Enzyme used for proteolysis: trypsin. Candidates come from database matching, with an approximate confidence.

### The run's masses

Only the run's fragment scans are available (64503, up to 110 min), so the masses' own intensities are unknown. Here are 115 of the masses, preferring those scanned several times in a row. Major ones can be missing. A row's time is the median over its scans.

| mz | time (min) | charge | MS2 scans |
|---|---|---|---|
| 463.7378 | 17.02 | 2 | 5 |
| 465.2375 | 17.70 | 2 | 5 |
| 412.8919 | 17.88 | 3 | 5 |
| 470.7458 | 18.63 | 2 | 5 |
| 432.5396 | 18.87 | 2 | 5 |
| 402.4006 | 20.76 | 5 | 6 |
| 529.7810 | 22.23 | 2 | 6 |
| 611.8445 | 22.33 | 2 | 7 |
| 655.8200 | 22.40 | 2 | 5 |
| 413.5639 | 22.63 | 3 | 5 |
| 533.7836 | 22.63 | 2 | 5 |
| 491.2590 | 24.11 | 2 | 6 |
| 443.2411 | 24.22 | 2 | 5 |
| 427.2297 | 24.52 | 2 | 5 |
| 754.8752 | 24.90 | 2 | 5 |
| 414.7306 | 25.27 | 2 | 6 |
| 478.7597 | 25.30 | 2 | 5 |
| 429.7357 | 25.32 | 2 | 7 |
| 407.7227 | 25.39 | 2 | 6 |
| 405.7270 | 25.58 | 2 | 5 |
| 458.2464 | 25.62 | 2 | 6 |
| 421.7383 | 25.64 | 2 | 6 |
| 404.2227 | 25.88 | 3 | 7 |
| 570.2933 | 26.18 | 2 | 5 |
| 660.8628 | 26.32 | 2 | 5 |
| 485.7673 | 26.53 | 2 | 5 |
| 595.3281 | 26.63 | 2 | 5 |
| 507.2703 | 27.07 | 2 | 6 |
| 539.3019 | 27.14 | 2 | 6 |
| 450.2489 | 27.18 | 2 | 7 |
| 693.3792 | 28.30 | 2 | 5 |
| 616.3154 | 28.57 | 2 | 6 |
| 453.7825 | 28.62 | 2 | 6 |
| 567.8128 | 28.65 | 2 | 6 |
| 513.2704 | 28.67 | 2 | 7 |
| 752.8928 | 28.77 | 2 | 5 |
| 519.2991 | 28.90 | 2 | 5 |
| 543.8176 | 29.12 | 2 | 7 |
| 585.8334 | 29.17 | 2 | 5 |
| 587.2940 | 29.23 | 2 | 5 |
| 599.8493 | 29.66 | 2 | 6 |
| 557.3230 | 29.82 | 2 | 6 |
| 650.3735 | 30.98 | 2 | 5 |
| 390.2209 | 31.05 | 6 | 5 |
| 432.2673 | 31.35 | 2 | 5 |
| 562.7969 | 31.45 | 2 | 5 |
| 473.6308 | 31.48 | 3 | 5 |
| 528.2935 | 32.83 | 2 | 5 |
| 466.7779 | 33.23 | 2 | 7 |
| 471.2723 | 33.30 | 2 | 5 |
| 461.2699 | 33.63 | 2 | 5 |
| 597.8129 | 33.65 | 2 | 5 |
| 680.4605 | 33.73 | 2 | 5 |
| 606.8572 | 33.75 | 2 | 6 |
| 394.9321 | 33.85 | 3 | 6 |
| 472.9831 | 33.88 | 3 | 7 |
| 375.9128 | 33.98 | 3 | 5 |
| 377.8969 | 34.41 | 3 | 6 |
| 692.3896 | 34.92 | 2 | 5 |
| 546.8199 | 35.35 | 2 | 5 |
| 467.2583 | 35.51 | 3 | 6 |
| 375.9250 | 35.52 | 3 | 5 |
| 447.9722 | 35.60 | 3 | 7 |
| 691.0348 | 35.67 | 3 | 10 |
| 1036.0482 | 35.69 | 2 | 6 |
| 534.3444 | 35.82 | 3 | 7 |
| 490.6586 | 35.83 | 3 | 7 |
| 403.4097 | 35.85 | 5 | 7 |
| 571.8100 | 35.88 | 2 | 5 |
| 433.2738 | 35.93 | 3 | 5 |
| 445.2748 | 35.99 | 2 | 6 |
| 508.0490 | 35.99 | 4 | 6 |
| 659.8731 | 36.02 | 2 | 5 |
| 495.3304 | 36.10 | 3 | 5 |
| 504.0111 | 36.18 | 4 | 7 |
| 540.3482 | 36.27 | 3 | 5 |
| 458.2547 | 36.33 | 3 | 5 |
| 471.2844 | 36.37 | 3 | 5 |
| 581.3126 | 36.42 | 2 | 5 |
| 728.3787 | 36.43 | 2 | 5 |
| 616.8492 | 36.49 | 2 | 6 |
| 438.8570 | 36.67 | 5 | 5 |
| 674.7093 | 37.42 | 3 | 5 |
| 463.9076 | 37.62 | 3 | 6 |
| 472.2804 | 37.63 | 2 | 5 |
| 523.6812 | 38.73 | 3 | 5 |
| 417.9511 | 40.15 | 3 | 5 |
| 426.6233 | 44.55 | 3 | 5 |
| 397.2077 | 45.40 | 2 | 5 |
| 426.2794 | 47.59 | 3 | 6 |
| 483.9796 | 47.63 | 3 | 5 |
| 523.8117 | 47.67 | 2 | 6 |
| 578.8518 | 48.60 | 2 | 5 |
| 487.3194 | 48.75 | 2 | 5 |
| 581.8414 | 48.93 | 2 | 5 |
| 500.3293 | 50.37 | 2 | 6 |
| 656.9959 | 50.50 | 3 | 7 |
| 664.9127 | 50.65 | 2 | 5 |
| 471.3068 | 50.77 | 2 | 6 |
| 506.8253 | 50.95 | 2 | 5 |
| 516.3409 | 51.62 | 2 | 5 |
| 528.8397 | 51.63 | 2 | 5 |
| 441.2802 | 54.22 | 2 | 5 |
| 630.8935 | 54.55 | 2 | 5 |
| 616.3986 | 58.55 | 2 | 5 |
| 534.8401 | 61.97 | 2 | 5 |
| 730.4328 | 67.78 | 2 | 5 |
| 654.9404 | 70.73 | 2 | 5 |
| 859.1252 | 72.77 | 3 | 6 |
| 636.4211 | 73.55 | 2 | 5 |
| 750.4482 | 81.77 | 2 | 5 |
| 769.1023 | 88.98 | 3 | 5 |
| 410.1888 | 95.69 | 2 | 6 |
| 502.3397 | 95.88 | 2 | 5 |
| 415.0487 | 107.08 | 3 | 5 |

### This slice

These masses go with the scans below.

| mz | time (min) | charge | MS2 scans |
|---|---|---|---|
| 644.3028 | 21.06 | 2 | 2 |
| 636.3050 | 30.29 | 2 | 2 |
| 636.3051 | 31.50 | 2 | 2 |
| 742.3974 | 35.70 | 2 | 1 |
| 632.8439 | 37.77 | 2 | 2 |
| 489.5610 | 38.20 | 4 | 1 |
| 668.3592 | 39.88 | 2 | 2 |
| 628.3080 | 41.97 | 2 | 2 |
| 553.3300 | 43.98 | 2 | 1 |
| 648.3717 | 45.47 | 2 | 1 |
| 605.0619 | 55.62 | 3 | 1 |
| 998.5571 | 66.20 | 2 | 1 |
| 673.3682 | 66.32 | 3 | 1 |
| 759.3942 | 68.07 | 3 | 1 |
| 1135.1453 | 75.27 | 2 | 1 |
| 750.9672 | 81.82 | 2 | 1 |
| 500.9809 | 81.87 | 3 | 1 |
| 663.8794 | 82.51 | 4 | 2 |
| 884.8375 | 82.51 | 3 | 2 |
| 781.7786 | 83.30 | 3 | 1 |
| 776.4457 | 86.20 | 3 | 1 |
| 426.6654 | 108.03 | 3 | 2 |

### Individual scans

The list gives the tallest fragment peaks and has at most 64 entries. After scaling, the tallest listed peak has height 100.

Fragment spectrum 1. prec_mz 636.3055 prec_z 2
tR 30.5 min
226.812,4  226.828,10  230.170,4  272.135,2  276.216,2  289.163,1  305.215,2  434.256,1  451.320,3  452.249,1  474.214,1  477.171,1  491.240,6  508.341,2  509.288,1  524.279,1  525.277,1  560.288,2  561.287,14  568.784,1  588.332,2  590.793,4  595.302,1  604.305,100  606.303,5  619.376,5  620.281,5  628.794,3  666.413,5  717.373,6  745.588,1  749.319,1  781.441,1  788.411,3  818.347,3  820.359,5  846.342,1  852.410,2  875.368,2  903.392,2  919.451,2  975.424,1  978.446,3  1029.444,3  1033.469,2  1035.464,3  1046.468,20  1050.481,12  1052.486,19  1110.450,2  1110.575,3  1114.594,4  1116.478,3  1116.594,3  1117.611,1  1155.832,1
Peak annotations: 289.163 = y2, 491.240 = y4, 620.281 = y5, 749.319 = y6, 820.359 = y7, 452.249 = b1, 852.410 = b5, 272.135 = y2-NH3, 474.214 = y4-NH3, 588.332 = b3-CH4SO, 717.373 = b4-CH4SO, 788.411 = b5-CH4SO, 919.451 = b6-CH4SO, 604.305 = precursor-CH4SO 2+, 305.215 = intact tag
Top candidate: (+304.21)-M(+15.99)AEEAMNR
Reliability: strong, 90%

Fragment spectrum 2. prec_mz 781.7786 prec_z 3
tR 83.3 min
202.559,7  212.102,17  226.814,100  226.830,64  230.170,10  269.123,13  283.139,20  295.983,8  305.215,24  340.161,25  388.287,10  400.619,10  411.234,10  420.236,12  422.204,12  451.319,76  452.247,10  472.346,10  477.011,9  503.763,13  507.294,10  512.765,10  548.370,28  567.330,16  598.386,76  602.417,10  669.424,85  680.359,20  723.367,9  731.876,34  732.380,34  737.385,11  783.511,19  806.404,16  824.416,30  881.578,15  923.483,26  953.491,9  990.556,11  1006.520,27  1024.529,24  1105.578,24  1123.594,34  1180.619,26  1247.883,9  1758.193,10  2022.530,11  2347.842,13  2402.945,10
Peak annotations: 451.319 = y1, 598.386 = y2, 669.424 = y3, 881.578 = y5, 452.247 = b1, 680.359 = b3, 737.385 = b4, 824.416 = b5, 923.483 = b6, 1024.529 = b7, 1123.594 = b8, 1180.619 = b9, 806.404 = b5-H2O, 1006.520 = b7-H2O, 1105.578 = b8-H2O, 212.102 = int(PN), 269.123 = int(GPN), 283.139 = int(PNA), 340.161 = int(GPNA), 305.215 = intact tag
Top candidate: (+304.21)-M(+15.99)IDGSVTVGPNAVLAFK(+304.21)
Reliability: very strong, 99%

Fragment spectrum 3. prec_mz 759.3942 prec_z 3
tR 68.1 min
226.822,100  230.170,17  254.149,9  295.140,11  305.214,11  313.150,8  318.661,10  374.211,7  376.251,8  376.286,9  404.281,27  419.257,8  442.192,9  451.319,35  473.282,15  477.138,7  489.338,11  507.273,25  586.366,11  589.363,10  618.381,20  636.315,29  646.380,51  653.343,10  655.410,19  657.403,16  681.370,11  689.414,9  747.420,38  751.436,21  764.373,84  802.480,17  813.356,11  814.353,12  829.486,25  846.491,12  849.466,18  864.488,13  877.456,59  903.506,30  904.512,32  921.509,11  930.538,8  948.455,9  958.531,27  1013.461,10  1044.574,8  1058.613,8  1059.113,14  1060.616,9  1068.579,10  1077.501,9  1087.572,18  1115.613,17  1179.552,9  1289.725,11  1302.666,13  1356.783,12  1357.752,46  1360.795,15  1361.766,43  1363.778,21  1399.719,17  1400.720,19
Peak annotations: 473.282 = y4, 586.366 = y5, 657.403 = y6, 829.486 = y8, 958.531 = y9, 1087.572 = y10, 1302.666 = y12, 1399.719 = y13, 507.273 = b2, 636.315 = b3, 764.373 = b4, 877.456 = b5, 849.466 = a5, 295.140 = int(PSQ-H2O), 313.150 = int(PSQ), 442.192 = int(PSQE), 305.214 = intact tag, 1400.720 = y13 iso1
Top candidate: (+304.21)-SDEQLPSQEEATAILNAR
Reliability: very strong, 99%

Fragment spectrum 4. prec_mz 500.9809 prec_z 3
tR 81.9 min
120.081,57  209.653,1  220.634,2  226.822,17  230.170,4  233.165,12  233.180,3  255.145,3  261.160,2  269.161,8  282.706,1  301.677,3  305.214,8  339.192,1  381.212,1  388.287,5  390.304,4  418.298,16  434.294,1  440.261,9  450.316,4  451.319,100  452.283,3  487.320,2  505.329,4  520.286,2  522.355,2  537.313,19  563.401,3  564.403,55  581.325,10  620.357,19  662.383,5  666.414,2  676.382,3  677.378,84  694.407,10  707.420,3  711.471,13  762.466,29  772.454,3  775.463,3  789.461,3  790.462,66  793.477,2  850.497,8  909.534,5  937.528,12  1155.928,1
Peak annotations: 451.319 = y1, 564.403 = y2, 282.706 = y2 2+, 711.471 = y3, 418.298 = b1, 505.329 = b2, 620.357 = b3, 677.378 = b4, 790.462 = b5, 937.528 = b6, 434.294 = y1-NH3, 487.320 = b2-H2O, 772.454 = b5-H2O, 390.304 = a1, 762.466 = a5, 909.534 = a6, 233.165 = int(LF-CO), 261.160 = int(LF), 120.081 = Imm-F, 305.214 = intact tag
Top candidate: (+304.21)-LSDGLFLK(+304.21)
Reliability: very strong, 99%
Another precursor seems to contribute: (+304.21)-FELVGIPPAPR, 3+, precursor 500.63. Ions: 440.261 = y4, 537.313 = y5, 581.325 = b2, 694.407 = b3, 707.420 = y7, 793.477 = b4, 850.497 = b5

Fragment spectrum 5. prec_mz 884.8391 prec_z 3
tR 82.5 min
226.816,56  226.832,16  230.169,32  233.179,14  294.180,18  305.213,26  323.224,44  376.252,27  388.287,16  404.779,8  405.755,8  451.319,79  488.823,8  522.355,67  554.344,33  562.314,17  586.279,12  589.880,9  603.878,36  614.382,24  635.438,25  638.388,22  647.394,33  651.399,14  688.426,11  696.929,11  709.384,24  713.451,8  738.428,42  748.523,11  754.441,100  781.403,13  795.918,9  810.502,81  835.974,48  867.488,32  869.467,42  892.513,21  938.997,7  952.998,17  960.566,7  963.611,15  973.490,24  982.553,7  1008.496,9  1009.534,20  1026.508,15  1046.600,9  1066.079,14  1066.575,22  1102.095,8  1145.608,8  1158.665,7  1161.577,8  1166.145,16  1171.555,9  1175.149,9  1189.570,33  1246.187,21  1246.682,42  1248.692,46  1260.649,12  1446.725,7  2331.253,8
Peak annotations: 451.319 = y1, 522.355 = y2, 651.399 = y3, 738.428 = y4, 869.467 = y5, 982.553 = y6, 1145.608 = y7, 1260.649 = y8, 376.252 = b1, 404.779 = b2 2+, 488.823 = b4 2+, 554.344 = b5 2+, 603.878 = b6 2+, 647.394 = b7 2+, 696.929 = b8 2+, 754.441 = b9 2+, 835.974 = b10 2+, 892.513 = b11 2+, 1066.079 = b14 2+, 638.388 = b7-H2O 2+, 305.213 = intact tag, 1066.575 = b14 2+ iso1
Top candidate: (+304.21)-AK(+304.21)PAMVSVDYLMSEAK(+304.21)
Reliability: very strong, 99%

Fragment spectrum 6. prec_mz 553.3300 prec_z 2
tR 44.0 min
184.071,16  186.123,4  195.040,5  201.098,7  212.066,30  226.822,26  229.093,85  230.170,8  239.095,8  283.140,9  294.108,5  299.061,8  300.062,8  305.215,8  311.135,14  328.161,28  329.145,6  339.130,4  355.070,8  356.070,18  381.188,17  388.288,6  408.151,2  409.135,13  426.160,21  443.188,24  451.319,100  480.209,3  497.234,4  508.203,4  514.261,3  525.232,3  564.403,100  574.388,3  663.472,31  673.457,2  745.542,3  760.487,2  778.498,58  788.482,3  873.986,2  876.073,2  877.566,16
Peak annotations: 451.319 = y1, 564.403 = y2, 663.472 = y3, 778.498 = y4, 877.566 = y5, 229.093 = b2, 328.161 = b3, 443.188 = b4, 760.487 = y4-H2O, 212.066 = b2-NH3, 311.135 = b3-NH3, 426.160 = b4-NH3, 525.232 = b5-NH3, 201.098 = a2, 329.145 = int(NVD), 305.215 = intact tag
Top candidate: NNVDVIK(+304.21)
Reliability: very strong, 98%

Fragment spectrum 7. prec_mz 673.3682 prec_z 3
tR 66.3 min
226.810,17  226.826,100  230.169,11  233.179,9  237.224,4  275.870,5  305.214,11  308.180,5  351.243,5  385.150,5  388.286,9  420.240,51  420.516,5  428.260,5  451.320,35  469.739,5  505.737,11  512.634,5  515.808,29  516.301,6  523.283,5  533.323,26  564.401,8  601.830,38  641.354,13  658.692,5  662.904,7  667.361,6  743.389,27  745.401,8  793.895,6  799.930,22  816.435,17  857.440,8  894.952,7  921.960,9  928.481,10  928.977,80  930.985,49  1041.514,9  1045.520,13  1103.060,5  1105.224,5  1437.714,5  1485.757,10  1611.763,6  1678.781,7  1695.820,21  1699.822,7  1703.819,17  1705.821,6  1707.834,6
Peak annotations: 451.320 = y1, 564.401 = y2, 515.808 = y6 2+, 601.830 = y8 2+, 1485.757 = y11, 743.389 = y11 2+, 799.930 = y12 2+, 420.240 = b1, 533.323 = b2, 816.435 = b5, 667.361 = precursor-H2O 3+, 305.214 = intact tag
Top candidate: (+304.21)-DIPADGDTTIEIK(+304.21) + a sodium ion in place of a proton (+21.982 Da) (site open)
Reliability: strong, 90%

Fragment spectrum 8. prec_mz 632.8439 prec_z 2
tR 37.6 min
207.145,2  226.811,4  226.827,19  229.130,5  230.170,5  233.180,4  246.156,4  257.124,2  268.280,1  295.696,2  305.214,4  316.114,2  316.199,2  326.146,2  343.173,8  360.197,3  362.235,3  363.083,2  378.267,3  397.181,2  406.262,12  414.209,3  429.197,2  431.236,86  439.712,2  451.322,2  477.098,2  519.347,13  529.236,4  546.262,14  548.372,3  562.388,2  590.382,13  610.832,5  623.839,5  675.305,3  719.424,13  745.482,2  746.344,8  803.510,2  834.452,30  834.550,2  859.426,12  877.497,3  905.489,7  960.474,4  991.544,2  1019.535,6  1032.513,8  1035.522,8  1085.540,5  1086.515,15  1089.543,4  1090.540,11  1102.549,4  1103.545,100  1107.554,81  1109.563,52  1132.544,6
Peak annotations: 246.156 = y2, 360.197 = y3, 431.236 = y4, 546.262 = y5, 675.305 = y6, 746.344 = y7, 859.426 = y8, 406.262 = b1, 519.347 = b2, 590.382 = b3, 719.424 = b4, 834.452 = b5, 905.489 = b6, 1019.535 = b7, 229.130 = y2-NH3, 343.173 = y3-NH3, 414.209 = y4-NH3, 529.236 = y5-NH3, 378.267 = a1, 562.388 = a3, 877.497 = a6, 623.839 = precursor-H2O 2+, 257.124 = int(ANA), 316.114 = int(AED), 429.197 = int(LAED), 305.214 = intact tag
Top candidate: (+304.21)-TLAEDANAR
Reliability: very strong, 99%

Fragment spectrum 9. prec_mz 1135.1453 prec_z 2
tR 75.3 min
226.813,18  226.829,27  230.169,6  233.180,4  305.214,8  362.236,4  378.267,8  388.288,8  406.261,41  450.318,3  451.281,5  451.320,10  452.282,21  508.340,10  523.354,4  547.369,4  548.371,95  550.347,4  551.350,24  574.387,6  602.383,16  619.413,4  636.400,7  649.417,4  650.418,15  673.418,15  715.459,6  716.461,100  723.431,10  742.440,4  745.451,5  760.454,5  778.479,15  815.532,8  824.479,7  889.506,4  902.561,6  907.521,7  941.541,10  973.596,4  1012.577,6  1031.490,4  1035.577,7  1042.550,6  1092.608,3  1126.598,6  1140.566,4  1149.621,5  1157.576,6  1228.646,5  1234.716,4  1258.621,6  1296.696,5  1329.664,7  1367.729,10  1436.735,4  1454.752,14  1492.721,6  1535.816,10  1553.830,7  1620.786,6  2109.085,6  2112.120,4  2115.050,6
Peak annotations: 451.320 = y1, 548.371 = y2, 619.413 = y3, 716.461 = y4, 815.532 = y5, 902.561 = y6, 973.596 = y7, 1234.716 = y10, 406.261 = b1, 602.383 = b3, 673.418 = b4, 760.454 = b5, 907.521 = b6, 1035.577 = b7, 1092.608 = b8, 1149.621 = b9, 1296.696 = b10, 1367.729 = b11, 1454.752 = b12, 1553.830 = b13, 742.440 = b5-H2O, 889.506 = b6-H2O, 1436.735 = b12-H2O, 1535.816 = b13-H2O, 378.267 = a1, 574.387 = a3, 305.214 = intact tag
Top candidate: (+304.21)-TPVASFQGGFASVPAPK(+304.21)
Reliability: very strong, 99%
Another precursor seems to contribute: (+304.21)-FVVQYATDSMTSQGK(+304.21), 2+, precursor 1135.60. Ions: 508.340 = y2, 551.350 = b2, 636.400 = y3, 650.418 = b3, 723.431 = y4, 778.479 = b4, 824.479 = y5, 941.541 = b5, 1012.577 = b6, 1042.550 = y7, 1157.576 = y8, 1228.646 = b8, 1258.621 = y9, 1329.664 = y10, 1492.721 = y11, 1620.786 = y12

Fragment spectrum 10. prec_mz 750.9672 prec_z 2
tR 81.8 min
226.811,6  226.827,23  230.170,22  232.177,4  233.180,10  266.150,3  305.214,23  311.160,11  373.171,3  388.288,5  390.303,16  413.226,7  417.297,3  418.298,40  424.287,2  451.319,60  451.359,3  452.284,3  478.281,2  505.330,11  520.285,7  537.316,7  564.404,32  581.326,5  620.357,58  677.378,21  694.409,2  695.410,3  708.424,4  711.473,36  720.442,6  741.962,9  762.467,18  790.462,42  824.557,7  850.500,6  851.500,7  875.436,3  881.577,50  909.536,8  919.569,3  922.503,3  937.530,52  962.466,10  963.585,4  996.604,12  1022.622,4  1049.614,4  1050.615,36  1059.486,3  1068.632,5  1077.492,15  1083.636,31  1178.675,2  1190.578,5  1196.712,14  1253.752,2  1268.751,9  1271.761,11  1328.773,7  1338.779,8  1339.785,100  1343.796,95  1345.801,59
The same neutral mass as scan 4, at another charge and at about the same time. The peaks in common include scan 4's b2, b3, b4, b5, b6, y1, y2 and y3.
Peak annotations: 451.319 = y1, 564.404 = y2, 711.473 = y3, 824.557 = y4, 881.577 = y5, 996.604 = y6, 1083.636 = y7, 418.298 = b1, 505.330 = b2, 620.357 = b3, 677.378 = b4, 790.462 = b5, 937.530 = b6, 1050.615 = b7, 390.303 = a1, 762.467 = a5, 909.536 = a6, 1022.622 = a7, 741.962 = precursor-H2O 2+, 373.171 = int(SDGL), 305.214 = intact tag
Top candidate: (+304.21)-LSDGLFLK(+304.21)
Reliability: very strong, 99%
Another precursor seems to contribute: (+304.21)-FELVGIPPAPR, 2+, precursor 750.45. Ions: 537.316 = y5, 581.326 = b2, 694.409 = b3, 850.500 = b5, 919.569 = y9, 963.585 = b6

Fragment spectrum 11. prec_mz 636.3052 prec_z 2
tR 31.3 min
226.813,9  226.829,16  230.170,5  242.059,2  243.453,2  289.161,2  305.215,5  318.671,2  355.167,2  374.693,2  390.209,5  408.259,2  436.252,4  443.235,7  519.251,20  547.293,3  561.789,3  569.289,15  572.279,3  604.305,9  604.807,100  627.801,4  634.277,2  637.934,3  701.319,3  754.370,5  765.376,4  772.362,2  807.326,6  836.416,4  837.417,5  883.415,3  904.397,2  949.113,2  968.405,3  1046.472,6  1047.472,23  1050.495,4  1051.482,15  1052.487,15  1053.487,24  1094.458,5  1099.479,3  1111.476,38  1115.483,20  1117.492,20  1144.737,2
Peak annotations: 289.161 = y2, 436.252 = b1, 765.376 = b4, 836.416 = b5, 443.235 = y4-CH4SO, 572.279 = y5-CH4SO, 701.319 = y6-CH4SO, 772.362 = y7-CH4SO, 408.259 = a1, 604.305 = precursor-CH4SO 2+, 627.801 = precursor-NH3 2+, 305.215 = intact tag
Top candidate: (+304.21)-MAEEAM(+15.99)NR
Reliability: strong, 90%

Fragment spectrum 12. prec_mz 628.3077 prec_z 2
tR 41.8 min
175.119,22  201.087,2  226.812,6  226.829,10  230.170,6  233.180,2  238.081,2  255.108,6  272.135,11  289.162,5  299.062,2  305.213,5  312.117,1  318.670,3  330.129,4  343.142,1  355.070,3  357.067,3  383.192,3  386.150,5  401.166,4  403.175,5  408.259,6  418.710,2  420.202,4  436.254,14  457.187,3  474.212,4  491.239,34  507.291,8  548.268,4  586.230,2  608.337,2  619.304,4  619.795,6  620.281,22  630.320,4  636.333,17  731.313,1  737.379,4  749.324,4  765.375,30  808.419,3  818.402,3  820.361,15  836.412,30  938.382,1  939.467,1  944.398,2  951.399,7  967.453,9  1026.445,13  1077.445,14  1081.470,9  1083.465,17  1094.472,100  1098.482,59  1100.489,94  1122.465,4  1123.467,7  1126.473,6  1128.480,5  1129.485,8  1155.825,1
Relative to scan 11, this peptide measures about 16.00 Da lighter. Recurring here: scan 11's b1, b4, b5 and y2.
Peak annotations: 175.119 = y1, 289.162 = y2, 420.202 = y3, 491.239 = y4, 620.281 = y5, 749.324 = y6, 820.361 = y7, 436.254 = b1, 507.291 = b2, 636.333 = b3, 765.375 = b4, 836.412 = b5, 967.453 = b6, 272.135 = y2-NH3, 403.175 = y3-NH3, 474.212 = y4-NH3, 731.313 = y6-H2O, 818.402 = b5-H2O, 408.259 = a1, 608.337 = a3, 737.379 = a4, 808.419 = a5, 619.304 = precursor-H2O 2+, 619.795 = precursor-NH3 2+, 312.117 = int(AEE-H2O), 330.129 = int(AEE), 401.166 = int(AEEA), 305.213 = intact tag
Top candidate: (+304.21)-MAEEAMNR
Reliability: very strong, 99%

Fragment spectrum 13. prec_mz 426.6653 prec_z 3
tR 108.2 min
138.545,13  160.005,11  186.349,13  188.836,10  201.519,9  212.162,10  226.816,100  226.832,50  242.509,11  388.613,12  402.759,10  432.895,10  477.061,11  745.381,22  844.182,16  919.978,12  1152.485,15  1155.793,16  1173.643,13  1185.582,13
Peak annotations: none
Top candidate: no reliable match

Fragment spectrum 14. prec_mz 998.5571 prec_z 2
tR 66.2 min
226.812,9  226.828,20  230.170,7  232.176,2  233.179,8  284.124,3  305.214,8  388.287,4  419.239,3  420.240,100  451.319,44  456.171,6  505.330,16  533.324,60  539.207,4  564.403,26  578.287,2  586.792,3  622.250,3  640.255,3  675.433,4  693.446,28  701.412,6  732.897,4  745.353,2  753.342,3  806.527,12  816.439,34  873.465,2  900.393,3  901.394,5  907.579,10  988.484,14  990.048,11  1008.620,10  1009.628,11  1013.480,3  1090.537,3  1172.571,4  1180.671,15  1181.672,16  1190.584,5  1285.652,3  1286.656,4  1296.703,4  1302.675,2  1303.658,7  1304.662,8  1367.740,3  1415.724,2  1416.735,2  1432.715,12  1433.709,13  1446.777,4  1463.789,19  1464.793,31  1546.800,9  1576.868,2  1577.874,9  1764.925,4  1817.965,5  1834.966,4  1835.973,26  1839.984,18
Relative to scan 7, the neutral mass is about 21.98 Da lighter. The peaks in common include that scan's b1, b2, b5, y1 and y2. Shifted by that mass: that scan's y11 to 1463.789.
Peak annotations: 451.319 = y1, 564.403 = y2, 693.446 = y3, 806.527 = y4, 907.579 = y5, 1008.620 = y6, 1180.671 = y8, 1463.789 = y11, 1576.868 = y12, 420.240 = b1, 533.324 = b2, 701.412 = b4, 816.439 = b5, 873.465 = b6, 988.484 = b7, 1190.584 = b9, 1303.658 = b10, 1432.715 = b11, 675.433 = y3-H2O, 1172.571 = b9-H2O, 1285.652 = b10-H2O, 505.330 = a2, 990.048 = precursor-NH3 2+, 284.124 = int(PAD), 456.171 = int(PADGD), 305.214 = intact tag, 1009.628 = y6 iso1, 1181.672 = y8 iso1, 1286.656 = b10-H2O iso1, 1304.662 = b10 iso1, 1433.709 = b11 iso1, 1464.793 = y11 iso1
Top candidate: (+304.21)-DIPADGDTTIEIK(+304.21)
Reliability: very strong, 99%

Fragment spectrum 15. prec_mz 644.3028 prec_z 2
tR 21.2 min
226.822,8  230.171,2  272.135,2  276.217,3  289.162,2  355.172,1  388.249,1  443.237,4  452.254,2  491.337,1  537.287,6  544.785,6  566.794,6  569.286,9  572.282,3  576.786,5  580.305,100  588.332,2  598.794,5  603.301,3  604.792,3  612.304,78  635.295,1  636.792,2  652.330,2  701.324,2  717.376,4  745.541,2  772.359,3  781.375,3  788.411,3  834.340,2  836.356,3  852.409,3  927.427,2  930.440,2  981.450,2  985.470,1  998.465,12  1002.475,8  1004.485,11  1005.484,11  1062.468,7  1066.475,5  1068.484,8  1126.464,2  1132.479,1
Compared with scan 1, this peptide measures about 15.99 Da heavier. Recurring here: that scan's b1, b5 and y2. Shifted by that mass: scan 1's y7 to 836.356.
Peak annotations: 289.162 = y2, 836.356 = y7, 452.254 = b1, 652.330 = b3, 781.375 = b4, 852.409 = b5, 272.135 = y2-NH3, 443.237 = y4-CH4SO, 572.282 = y5-CH4SO, 701.324 = y6-CH4SO, 772.359 = y7-CH4SO, 588.332 = b3-CH4SO, 717.376 = b4-CH4SO, 788.411 = b5-CH4SO, 612.304 = precursor-CH4SO 2+, 635.295 = precursor-H2O 2+
Top candidate: (+304.21)-M(+15.99)AEEAM(+15.99)NR
Reliability: strong, 90%

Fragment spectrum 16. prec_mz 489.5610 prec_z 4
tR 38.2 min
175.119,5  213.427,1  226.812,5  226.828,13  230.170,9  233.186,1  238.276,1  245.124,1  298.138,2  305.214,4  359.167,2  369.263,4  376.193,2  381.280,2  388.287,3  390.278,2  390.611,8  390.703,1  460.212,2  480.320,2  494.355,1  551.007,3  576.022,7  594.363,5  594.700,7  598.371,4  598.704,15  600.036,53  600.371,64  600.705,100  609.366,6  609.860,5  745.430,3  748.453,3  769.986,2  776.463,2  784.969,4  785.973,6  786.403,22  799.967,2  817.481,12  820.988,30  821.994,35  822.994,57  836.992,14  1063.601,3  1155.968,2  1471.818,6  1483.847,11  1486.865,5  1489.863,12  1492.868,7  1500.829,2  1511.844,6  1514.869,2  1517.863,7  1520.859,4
Peak annotations: 175.119 = y1, 376.193 = y3, 786.403 = y7, 609.860 = y8 2+, 369.263 = b1 2+, 390.611 = b2 3+, 245.124 = y2-NH3, 359.167 = y3-NH3, 305.214 = intact tag
Top candidate: (+304.21)-K(+304.21)K(+304.21)PAEINSR
Reliability: strong, 90%

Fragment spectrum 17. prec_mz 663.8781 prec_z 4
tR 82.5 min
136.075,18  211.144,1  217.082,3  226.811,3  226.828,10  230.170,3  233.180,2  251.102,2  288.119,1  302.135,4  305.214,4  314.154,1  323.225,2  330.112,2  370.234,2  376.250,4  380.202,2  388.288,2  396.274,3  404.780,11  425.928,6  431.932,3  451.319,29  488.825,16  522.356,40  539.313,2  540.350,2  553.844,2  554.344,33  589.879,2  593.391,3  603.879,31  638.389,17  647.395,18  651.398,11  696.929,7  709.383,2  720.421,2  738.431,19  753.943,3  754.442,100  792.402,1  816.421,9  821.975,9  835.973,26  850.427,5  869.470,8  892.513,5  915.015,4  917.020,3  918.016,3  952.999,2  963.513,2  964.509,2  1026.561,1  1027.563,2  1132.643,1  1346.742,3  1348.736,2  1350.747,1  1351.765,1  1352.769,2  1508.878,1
The same neutral mass as scan 5, in a different charge state and at about the same time. Shared peaks include scan 5's b9 2+, b10 2+, b11 2+, y1, y2, y3, y4 and y5.
Peak annotations: 451.319 = y1, 522.356 = y2, 651.398 = y3, 738.431 = y4, 869.470 = y5, 376.250 = b1, 404.780 = b2 2+, 488.825 = b4 2+, 554.344 = b5 2+, 603.879 = b6 2+, 647.395 = b7 2+, 696.929 = b8 2+, 754.442 = b9 2+, 835.973 = b10 2+, 892.513 = b11 2+, 720.421 = y4-H2O, 638.389 = b7-H2O 2+, 217.082 = int(SE), 288.119 = int(SEA), 302.135 = int(SVD), 136.075 = Imm-Y, 305.214 = intact tag
Top candidate: (+304.21)-AK(+304.21)PAMVSVDYLMSEAK(+304.21)
Reliability: very strong, 99%

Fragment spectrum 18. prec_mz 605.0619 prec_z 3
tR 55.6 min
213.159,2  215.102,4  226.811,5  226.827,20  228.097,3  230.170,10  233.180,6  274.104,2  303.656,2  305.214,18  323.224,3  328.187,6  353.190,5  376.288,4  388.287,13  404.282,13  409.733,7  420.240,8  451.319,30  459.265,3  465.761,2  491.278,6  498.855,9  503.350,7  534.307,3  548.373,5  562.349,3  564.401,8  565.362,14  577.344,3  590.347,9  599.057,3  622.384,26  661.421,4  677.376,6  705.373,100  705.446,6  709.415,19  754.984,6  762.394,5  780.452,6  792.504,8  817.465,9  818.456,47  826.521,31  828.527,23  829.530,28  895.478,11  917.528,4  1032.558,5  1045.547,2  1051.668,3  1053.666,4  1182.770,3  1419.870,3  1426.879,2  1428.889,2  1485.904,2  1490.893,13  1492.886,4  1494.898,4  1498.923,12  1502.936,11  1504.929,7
Peak annotations: 451.319 = y1, 564.401 = y2, 498.855 = y3 2+, 1182.770 = y5, 705.446 = y7 2+, 404.282 = b1, 503.350 = b2, 817.465 = b5, 376.288 = a1, 599.057 = precursor-H2O 3+, 305.214 = intact tag
Top candidate: (+304.21)-VVQADK(+304.21)LK(+304.21)
Reliability: strong, 90%

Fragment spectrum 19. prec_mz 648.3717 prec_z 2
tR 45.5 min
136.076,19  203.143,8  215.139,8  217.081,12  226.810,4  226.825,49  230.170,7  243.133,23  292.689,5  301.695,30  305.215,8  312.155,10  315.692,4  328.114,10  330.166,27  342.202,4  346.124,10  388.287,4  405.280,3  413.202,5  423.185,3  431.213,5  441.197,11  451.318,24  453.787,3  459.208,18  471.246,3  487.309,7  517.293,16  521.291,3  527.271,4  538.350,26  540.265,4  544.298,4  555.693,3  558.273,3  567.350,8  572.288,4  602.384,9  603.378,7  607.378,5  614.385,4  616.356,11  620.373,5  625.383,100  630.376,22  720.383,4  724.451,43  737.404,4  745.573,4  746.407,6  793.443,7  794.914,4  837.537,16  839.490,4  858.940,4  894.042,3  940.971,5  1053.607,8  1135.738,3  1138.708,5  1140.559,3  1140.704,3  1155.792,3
Peak annotations: 451.318 = y1, 538.350 = y2, 625.383 = y3, 724.451 = y4, 837.537 = y5, 1053.607 = y7, 243.133 = b2, 330.166 = b3, 459.208 = b4, 572.288 = b5, 607.378 = y3-H2O, 312.155 = b3-H2O, 441.197 = b4-H2O, 215.139 = a2, 431.213 = a4, 544.298 = a5, 217.081 = int(ES), 328.114 = int(ESE-H2O), 342.202 = int(ELV), 346.124 = int(ESE), 305.215 = intact tag
Top candidate: IESELVSSK(+304.21)
Reliability: very strong, 99%

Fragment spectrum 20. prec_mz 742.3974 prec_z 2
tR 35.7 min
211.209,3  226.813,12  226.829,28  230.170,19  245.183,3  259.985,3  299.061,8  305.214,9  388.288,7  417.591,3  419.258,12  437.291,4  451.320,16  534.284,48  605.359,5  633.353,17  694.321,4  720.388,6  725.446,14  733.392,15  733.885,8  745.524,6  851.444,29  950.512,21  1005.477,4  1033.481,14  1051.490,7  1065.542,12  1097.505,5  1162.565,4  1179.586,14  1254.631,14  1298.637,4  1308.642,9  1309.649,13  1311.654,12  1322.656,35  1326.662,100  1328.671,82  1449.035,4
Peak annotations: 451.320 = y1, 851.444 = y5, 950.512 = y6, 1065.542 = y7, 419.258 = b1, 534.284 = b2, 633.353 = b3, 720.388 = b4, 1033.481 = b7, 605.359 = a3, 1005.477 = a7, 733.392 = precursor-H2O 2+, 733.885 = precursor-NH3 2+, 305.214 = intact tag
Top candidate: (+304.21)-NDVSD(-18.01)SEK(+304.21)
Reliability: weak, 45%
Could also be: (+304.21)-NDVSDS(-18.01)EK(+304.21) - very weak, 25%; (+304.21)-NDVSDSE(-18.01)K(+304.21) - very weak, 20%

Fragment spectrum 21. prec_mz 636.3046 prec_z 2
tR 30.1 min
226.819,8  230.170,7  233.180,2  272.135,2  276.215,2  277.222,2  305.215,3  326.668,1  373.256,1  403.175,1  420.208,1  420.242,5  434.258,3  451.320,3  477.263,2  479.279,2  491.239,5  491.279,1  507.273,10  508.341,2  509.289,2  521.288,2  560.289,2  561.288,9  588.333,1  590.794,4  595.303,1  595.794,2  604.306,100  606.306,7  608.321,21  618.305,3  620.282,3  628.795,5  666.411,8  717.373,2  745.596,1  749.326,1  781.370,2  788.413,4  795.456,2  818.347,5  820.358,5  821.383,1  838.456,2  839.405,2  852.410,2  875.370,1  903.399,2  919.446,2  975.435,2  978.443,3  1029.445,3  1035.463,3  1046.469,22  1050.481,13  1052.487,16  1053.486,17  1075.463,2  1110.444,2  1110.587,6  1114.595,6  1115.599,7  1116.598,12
The same precursor as scan 1 and at about the same time. The peaks in common include that scan's b5, y4, y5, y6 and y7.
Peak annotations: 420.208 = y3, 491.239 = y4, 620.282 = y5, 749.326 = y6, 820.358 = y7, 781.370 = b4, 852.410 = b5, 272.135 = y2-NH3, 403.175 = y3-NH3, 588.333 = b3-CH4SO, 717.373 = b4-CH4SO, 788.413 = b5-CH4SO, 919.446 = b6-CH4SO, 604.306 = precursor-CH4SO 2+, 305.215 = intact tag
Top candidate: (+304.21)-M(+15.99)AEEAMNR
Reliability: strong, 90%

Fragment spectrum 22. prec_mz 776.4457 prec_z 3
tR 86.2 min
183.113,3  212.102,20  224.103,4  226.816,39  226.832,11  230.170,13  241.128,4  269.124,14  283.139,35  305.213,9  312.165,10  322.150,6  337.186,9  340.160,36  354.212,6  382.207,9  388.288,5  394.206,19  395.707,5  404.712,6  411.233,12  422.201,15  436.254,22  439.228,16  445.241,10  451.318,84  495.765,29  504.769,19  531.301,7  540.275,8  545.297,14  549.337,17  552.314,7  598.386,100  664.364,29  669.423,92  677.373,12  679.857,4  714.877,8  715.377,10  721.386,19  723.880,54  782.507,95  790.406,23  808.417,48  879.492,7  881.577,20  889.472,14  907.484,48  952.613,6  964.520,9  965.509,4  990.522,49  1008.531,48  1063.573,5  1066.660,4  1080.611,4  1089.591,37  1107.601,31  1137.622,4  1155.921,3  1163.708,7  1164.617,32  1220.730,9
Against scan 2, the neutral mass is about 16.00 Da lighter. Recurring here: scan 2's y1, y2, y3 and y5. Shifted by that mass: that scan's b1 to 436.254, b3 to 664.364, b4 to 721.386, b5 to 808.417, b6 to 907.484.
Peak annotations: 451.318 = y1, 598.386 = y2, 669.423 = y3, 782.507 = y4, 881.577 = y5, 952.613 = y6, 1066.660 = y7, 1163.708 = y8, 1220.730 = y9, 436.254 = b1, 549.337 = b2, 664.364 = b3, 721.386 = b4, 808.417 = b5, 907.484 = b6, 1008.531 = b7, 1107.601 = b8, 1164.617 = b9, 790.406 = b5-H2O, 889.472 = b6-H2O, 990.522 = b7-H2O, 1089.591 = b8-H2O, 879.492 = a6, 212.102 = int(PN), 269.124 = int(GPN), 283.139 = int(PNA), 340.160 = int(GPNA), 382.207 = int(PNAV), 305.213 = intact tag
Top candidate: (+304.21)-MIDGSVTVGPNAVLAFK(+304.21)
Reliability: very strong, 99%

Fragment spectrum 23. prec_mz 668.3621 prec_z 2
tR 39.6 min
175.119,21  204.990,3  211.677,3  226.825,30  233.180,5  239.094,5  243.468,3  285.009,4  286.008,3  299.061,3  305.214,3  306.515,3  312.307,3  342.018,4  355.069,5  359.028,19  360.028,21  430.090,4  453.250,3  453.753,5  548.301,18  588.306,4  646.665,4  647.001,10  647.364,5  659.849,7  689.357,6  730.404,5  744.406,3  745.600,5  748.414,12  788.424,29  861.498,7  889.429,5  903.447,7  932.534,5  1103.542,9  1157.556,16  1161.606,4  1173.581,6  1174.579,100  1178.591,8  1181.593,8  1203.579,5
Peak annotations: 175.119 = y1, 588.306 = y5, 689.357 = y6, 788.424 = y7, 903.447 = y8, 548.301 = b2, 647.364 = b3, 748.414 = b4, 861.498 = b5, 932.534 = b6, 1161.606 = b8, 730.404 = b4-H2O, 659.849 = precursor-NH3 2+, 305.214 = intact tag
Top candidate: (+304.21)-QDVTLANDR
Reliability: very strong, 99%

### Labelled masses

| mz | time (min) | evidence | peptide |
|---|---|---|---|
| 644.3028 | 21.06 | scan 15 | (+304.21)-M(+15.99)AEEAM(+15.99)NR |
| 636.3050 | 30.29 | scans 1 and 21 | (+304.21)-M(+15.99)AEEAMNR |
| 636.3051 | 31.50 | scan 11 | (+304.21)-MAEEAM(+15.99)NR |
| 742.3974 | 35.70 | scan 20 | (+304.21)-NDVSD(-18.01)SEK(+304.21) (site uncertain) |
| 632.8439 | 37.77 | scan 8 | (+304.21)-TLAEDANAR |
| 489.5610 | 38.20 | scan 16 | (+304.21)-K(+304.21)K(+304.21)PAEINSR |
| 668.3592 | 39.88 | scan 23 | (+304.21)-QDVTLANDR |
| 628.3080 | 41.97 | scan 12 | (+304.21)-MAEEAMNR |
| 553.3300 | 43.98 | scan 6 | NNVDVIK(+304.21) |
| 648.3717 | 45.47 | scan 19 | IESELVSSK(+304.21) |
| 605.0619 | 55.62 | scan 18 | (+304.21)-VVQADK(+304.21)LK(+304.21) |
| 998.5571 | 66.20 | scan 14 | (+304.21)-DIPADGDTTIEIK(+304.21) |
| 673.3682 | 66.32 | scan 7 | (+304.21)-DIPADGDTTIEIK(+304.21) + a sodium ion in place of a proton (+21.982 Da) (site open) |
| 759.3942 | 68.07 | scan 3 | (+304.21)-SDEQLPSQEEATAILNAR |
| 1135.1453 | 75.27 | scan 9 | (+304.21)-TPVASFQGGFASVPAPK(+304.21) |
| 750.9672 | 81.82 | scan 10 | (+304.21)-LSDGLFLK(+304.21) |
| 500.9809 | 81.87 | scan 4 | (+304.21)-LSDGLFLK(+304.21) |
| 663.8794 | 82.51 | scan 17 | (+304.21)-AK(+304.21)PAMVSVDYLMSEAK(+304.21) |
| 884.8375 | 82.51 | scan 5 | (+304.21)-AK(+304.21)PAMVSVDYLMSEAK(+304.21) |
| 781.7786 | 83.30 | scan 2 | (+304.21)-M(+15.99)IDGSVTVGPNAVLAFK(+304.21) |
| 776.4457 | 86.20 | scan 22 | (+304.21)-MIDGSVTVGPNAVLAFK(+304.21) |
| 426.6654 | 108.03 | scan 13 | unassigned |